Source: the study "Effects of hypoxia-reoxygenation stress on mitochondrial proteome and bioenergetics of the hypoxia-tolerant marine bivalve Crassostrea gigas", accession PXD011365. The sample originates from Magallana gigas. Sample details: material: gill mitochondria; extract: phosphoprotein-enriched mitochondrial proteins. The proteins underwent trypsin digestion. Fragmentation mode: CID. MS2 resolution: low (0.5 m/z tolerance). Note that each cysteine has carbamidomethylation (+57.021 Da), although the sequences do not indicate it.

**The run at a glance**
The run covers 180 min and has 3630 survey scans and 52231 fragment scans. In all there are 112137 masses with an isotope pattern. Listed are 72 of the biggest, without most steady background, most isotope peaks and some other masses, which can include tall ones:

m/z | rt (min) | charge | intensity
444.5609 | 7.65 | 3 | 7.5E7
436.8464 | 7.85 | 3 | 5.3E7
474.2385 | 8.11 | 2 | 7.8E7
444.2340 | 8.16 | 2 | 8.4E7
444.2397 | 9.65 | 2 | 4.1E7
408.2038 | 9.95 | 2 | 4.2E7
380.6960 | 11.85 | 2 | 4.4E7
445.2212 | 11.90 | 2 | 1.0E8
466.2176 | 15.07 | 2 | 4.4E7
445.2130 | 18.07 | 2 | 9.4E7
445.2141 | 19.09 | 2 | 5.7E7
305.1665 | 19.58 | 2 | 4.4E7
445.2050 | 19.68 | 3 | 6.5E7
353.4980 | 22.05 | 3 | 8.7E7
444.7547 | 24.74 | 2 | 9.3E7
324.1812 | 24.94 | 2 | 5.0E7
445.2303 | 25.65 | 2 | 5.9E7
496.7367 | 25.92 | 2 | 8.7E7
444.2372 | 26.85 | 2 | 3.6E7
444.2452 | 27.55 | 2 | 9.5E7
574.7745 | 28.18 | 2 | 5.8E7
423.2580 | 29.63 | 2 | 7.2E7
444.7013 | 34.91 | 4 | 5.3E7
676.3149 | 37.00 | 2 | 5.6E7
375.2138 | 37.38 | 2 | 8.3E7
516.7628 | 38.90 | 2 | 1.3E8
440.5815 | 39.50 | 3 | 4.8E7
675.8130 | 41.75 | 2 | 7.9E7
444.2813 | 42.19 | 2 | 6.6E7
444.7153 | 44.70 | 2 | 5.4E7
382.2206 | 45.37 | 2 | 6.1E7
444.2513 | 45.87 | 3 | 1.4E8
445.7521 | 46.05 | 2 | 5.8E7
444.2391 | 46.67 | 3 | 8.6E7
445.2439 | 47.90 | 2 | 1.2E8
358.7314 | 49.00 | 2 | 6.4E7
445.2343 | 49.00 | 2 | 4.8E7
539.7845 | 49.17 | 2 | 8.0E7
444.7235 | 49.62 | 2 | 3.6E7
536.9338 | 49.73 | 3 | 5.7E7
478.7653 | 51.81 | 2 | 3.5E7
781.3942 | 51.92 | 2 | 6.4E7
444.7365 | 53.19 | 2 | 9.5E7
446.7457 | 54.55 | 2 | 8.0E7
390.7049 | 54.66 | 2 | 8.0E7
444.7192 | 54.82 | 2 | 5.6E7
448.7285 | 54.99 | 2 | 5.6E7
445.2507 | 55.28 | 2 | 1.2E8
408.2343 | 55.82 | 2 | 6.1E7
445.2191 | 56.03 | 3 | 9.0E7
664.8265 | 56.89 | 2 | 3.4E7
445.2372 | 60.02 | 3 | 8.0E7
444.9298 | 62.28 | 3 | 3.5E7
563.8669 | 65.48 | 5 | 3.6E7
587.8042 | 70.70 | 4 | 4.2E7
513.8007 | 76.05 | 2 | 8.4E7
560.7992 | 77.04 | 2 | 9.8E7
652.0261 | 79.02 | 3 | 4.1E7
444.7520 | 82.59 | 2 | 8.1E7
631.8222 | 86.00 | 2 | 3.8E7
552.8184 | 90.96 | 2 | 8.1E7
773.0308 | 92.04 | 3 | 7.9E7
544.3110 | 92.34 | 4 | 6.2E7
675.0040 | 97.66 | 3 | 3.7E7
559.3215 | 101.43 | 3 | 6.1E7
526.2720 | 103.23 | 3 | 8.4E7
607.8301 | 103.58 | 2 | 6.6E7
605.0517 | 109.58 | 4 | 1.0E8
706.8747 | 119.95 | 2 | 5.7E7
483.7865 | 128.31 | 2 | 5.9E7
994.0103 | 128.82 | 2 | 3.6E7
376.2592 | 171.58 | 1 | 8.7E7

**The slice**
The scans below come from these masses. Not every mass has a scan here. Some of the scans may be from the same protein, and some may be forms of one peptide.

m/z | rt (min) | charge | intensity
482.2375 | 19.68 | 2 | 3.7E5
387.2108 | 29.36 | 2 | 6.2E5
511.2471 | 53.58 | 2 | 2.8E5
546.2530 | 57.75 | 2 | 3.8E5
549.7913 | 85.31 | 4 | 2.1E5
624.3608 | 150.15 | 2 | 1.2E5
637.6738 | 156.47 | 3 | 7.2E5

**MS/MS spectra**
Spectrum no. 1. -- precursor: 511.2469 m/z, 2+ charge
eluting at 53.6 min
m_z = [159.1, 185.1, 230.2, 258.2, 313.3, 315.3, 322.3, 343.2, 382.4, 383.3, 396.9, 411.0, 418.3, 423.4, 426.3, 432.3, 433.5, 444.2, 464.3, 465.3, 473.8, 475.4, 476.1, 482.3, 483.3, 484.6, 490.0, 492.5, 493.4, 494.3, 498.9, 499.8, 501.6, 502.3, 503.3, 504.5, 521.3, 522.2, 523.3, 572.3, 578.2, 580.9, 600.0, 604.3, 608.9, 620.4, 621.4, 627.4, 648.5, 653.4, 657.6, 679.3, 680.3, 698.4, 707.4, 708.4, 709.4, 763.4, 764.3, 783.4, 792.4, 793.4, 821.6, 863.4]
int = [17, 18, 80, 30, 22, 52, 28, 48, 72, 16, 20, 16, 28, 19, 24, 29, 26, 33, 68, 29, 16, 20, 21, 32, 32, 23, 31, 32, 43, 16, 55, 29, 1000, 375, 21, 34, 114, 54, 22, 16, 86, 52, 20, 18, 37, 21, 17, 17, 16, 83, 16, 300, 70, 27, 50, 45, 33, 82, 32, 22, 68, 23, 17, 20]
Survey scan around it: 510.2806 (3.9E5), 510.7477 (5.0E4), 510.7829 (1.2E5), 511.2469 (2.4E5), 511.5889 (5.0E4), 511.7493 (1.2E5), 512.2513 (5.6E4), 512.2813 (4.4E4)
Fragment assignments:
  418.3 y3+
  578.2 y4+
  679.3 y5+
  792.4 y6+
  230.2 b3+
  343.2 b4+
  444.2 b5+
  426.3 b5-H2O+
  680.3 y5+ isotope
  793.4 y6+ isotope
Peptide: TGAITCWGR
Certainty: secure, 99%
Other possibilities: nothing close
Source protein: Transporter (A0A8W8KN57, Magallana gigas)

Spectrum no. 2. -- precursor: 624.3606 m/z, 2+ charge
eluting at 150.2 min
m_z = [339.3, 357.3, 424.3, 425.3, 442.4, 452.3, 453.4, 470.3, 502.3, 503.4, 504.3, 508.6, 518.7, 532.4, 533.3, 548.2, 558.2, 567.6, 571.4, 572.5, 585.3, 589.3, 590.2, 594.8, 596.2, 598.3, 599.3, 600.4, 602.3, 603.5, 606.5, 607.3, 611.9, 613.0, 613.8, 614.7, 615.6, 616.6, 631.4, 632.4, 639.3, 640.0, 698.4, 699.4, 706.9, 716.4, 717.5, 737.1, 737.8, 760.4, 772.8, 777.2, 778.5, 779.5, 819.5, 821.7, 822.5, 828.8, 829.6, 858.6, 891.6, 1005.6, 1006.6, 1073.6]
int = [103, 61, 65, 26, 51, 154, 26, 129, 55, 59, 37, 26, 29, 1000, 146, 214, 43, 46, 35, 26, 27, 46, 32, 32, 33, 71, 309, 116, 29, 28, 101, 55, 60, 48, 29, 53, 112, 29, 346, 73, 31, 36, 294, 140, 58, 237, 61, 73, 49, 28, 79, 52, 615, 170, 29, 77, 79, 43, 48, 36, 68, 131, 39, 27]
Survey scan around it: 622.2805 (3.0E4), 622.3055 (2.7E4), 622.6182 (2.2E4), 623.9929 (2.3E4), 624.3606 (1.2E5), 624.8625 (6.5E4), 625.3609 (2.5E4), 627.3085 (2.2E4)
Fragment assignments:
  532.4 y4+
  631.4 y5+
  778.5 y6+
  891.6 y7+
  1005.6 y8+
  357.3 b3+
  470.3 b4+
  716.4 b6+
  1073.6 b9+
  339.3 b3-H2O+
  452.3 b4-H2O+
  599.3 b5-H2O+
  698.4 b6-H2O+
  442.4 a4+
  589.3 a5+
  615.6 precursor-H2O++
  533.3 y4+ isotope
  632.4 y5+ isotope
  717.5 b6+ isotope
  779.5 y6+ isotope
  1006.6 y8+ isotope
Peptide: EINLFVPFLR
Certainty: secure, 99%
Other possibilities: nothing close
Source protein: Phosphatidic acid phosphatase type 2/haloperoxidase domain-containing protein (A0A8W8JH77, Magallana gigas)

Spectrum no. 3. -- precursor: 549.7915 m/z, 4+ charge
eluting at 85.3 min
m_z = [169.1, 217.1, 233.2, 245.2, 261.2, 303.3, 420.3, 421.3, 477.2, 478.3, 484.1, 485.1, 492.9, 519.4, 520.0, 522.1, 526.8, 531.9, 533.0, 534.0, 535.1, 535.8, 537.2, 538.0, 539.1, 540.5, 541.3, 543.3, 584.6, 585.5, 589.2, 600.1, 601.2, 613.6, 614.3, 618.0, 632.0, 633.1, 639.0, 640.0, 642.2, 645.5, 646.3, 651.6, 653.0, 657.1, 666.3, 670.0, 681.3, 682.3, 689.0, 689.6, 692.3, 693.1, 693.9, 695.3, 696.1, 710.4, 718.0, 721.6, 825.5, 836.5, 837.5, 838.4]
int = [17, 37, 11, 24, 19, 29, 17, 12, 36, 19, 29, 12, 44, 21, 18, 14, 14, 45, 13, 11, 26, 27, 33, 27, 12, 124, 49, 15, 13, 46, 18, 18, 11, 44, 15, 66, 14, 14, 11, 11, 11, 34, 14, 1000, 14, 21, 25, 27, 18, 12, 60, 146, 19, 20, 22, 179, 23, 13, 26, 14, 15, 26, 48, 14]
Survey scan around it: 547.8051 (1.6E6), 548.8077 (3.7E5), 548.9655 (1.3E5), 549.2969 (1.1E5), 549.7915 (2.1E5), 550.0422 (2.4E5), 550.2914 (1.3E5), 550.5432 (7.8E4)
Fragment assignments:
  531.9 y4+
  651.6 y18+++
  695.3 y19+++
  618.0 b6+
  689.6 b13-NH3++ or b13-H2O++
  533.0 y4+ isotope
Peptide: IMTSQGHEIDALVLVGNDKR
Certainty: probable, 90%
Other possibilities: nothing close
Source protein: RAP domain-containing protein (A0A8W8NFA8, Magallana gigas)

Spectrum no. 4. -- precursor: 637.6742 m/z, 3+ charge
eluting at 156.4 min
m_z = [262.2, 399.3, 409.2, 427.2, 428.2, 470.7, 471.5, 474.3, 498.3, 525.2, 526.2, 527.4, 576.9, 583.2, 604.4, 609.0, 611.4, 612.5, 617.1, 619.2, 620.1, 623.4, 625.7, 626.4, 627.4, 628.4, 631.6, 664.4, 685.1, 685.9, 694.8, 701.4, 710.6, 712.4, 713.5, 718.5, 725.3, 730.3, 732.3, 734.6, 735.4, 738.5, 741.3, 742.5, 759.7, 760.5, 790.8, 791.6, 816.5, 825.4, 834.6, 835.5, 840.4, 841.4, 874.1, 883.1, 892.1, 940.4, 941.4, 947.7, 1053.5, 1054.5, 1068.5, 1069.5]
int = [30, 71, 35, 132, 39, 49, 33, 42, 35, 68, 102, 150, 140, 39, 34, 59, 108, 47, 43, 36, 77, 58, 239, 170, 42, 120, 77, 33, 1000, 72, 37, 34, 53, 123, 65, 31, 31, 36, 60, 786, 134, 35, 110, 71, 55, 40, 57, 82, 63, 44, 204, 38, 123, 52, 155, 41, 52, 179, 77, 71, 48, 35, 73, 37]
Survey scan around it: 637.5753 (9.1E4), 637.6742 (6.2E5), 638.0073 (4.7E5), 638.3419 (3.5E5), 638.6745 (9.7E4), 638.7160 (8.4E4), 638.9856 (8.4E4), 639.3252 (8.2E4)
Fragment assignments:
  262.2 y2+
  474.3 y4+
  611.4 y5+
  712.4 y6+
  940.4 y8+
  1053.5 y9+
  527.4 y9++
  576.9 y10++
  685.1 y12++
  734.6 y13++
  834.6 y15++
  892.1 y16++
  427.2 b4-NH3+
  526.2 b5-NH3+
  626.4 b6-H2O+
  741.3 b7-H2O+
  840.4 b8-H2O+
  874.1 b16-H2O++
  625.7 y11-H2O++ or y11-NH3++
  428.2 b4-NH3+ isotope
  612.5 y5+ isotope
  713.5 y6+ isotope
  841.4 b8-H2O+ isotope
  941.4 y8+ isotope
  1054.5 y9+ isotope
Peptide: QDSLVTDVIDITHVLDK
Certainty: secure, 99%
Other possibilities: nothing close
Source protein: RAP domain-containing protein (A0A8W8NFA8, Magallana gigas)

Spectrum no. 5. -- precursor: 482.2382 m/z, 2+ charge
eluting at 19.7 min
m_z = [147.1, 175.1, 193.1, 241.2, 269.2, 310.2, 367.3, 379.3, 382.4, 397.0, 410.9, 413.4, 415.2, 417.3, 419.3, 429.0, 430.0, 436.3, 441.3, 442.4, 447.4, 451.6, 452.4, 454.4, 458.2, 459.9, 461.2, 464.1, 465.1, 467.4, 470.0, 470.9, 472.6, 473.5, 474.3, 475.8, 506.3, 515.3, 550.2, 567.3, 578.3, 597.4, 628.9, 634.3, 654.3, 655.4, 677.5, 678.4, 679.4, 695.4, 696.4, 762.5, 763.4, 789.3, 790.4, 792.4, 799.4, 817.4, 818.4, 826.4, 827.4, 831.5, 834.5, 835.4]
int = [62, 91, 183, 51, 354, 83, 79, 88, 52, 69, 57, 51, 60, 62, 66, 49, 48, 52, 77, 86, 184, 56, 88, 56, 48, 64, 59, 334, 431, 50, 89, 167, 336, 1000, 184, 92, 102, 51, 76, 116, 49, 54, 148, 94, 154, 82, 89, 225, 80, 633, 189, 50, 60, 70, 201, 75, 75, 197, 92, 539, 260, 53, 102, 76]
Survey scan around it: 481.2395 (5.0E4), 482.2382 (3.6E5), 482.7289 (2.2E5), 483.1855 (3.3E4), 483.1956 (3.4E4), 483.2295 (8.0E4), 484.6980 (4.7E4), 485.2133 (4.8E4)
Fragment assignments:
  147.1 y1+
  310.2 y2+
  367.3 y3+
  567.3 y5+
  695.4 y6+
  826.4 y7+
  269.2 b2+
  597.4 b5+
  654.3 b6+
  817.4 b7+
  550.2 y5-NH3+
  678.4 y6-NH3+
  379.3 b3-H2O+
  799.4 b7-H2O+
  241.2 a2+
  789.3 a7+
  473.5 precursor-H2O++
  655.4 b6+ isotope
  679.4 y6-NH3+ isotope
  696.4 y6+ isotope
  818.4 b7+ isotope
  827.4 y7+ isotope
Peptide: HMQSLGYK
Certainty: secure, 99%
Other possibilities: nothing close
Source protein: RAP domain-containing protein (A0A8W8NFA8, Magallana gigas)

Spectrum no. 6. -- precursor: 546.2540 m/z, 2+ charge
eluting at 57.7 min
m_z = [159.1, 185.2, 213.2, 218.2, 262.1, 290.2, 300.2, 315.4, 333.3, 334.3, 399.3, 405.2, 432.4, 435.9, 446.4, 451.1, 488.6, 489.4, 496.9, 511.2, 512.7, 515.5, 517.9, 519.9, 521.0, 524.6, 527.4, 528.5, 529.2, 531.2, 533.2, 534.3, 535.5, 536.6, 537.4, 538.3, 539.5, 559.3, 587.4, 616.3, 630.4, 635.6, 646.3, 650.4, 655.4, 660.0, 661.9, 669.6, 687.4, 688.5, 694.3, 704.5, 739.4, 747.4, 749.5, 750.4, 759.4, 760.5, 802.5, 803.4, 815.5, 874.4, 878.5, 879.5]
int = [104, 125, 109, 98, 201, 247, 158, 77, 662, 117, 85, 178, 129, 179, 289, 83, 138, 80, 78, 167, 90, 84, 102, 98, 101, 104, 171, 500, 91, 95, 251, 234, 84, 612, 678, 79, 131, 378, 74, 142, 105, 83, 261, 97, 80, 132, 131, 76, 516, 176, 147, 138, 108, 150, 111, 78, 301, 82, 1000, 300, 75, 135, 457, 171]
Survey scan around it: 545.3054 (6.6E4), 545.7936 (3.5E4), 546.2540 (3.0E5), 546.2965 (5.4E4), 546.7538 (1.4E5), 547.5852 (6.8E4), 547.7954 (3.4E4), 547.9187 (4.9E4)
Fragment assignments: nothing assigned
Peptide: unknown

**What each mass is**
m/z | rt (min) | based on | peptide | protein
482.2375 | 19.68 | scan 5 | HMQSLGYK | RAP domain-containing protein (A0A8W8NFA8)
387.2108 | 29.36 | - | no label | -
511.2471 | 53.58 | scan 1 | TGAITCWGR | Transporter (A0A8W8KN57)
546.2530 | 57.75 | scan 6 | no label | -
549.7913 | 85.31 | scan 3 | IMTSQGHEIDALVLVGNDKR | RAP domain-containing protein (A0A8W8NFA8)
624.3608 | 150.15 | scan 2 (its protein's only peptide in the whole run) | EINLFVPFLR | Phosphatidic acid phosphatase type 2/haloperoxidase domain-containing protein (A0A8W8JH77) (rests on one peptide)
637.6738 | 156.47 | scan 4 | QDSLVTDVIDITHVLDK | RAP domain-containing protein (A0A8W8NFA8)

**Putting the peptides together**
- Scans 3, 4 and 5: 3 peptides of RAP domain-containing protein (A0A8W8NFA8, Magallana gigas). These scans cover residues 501-517, 527-546 and 587-594 of its 625 residues.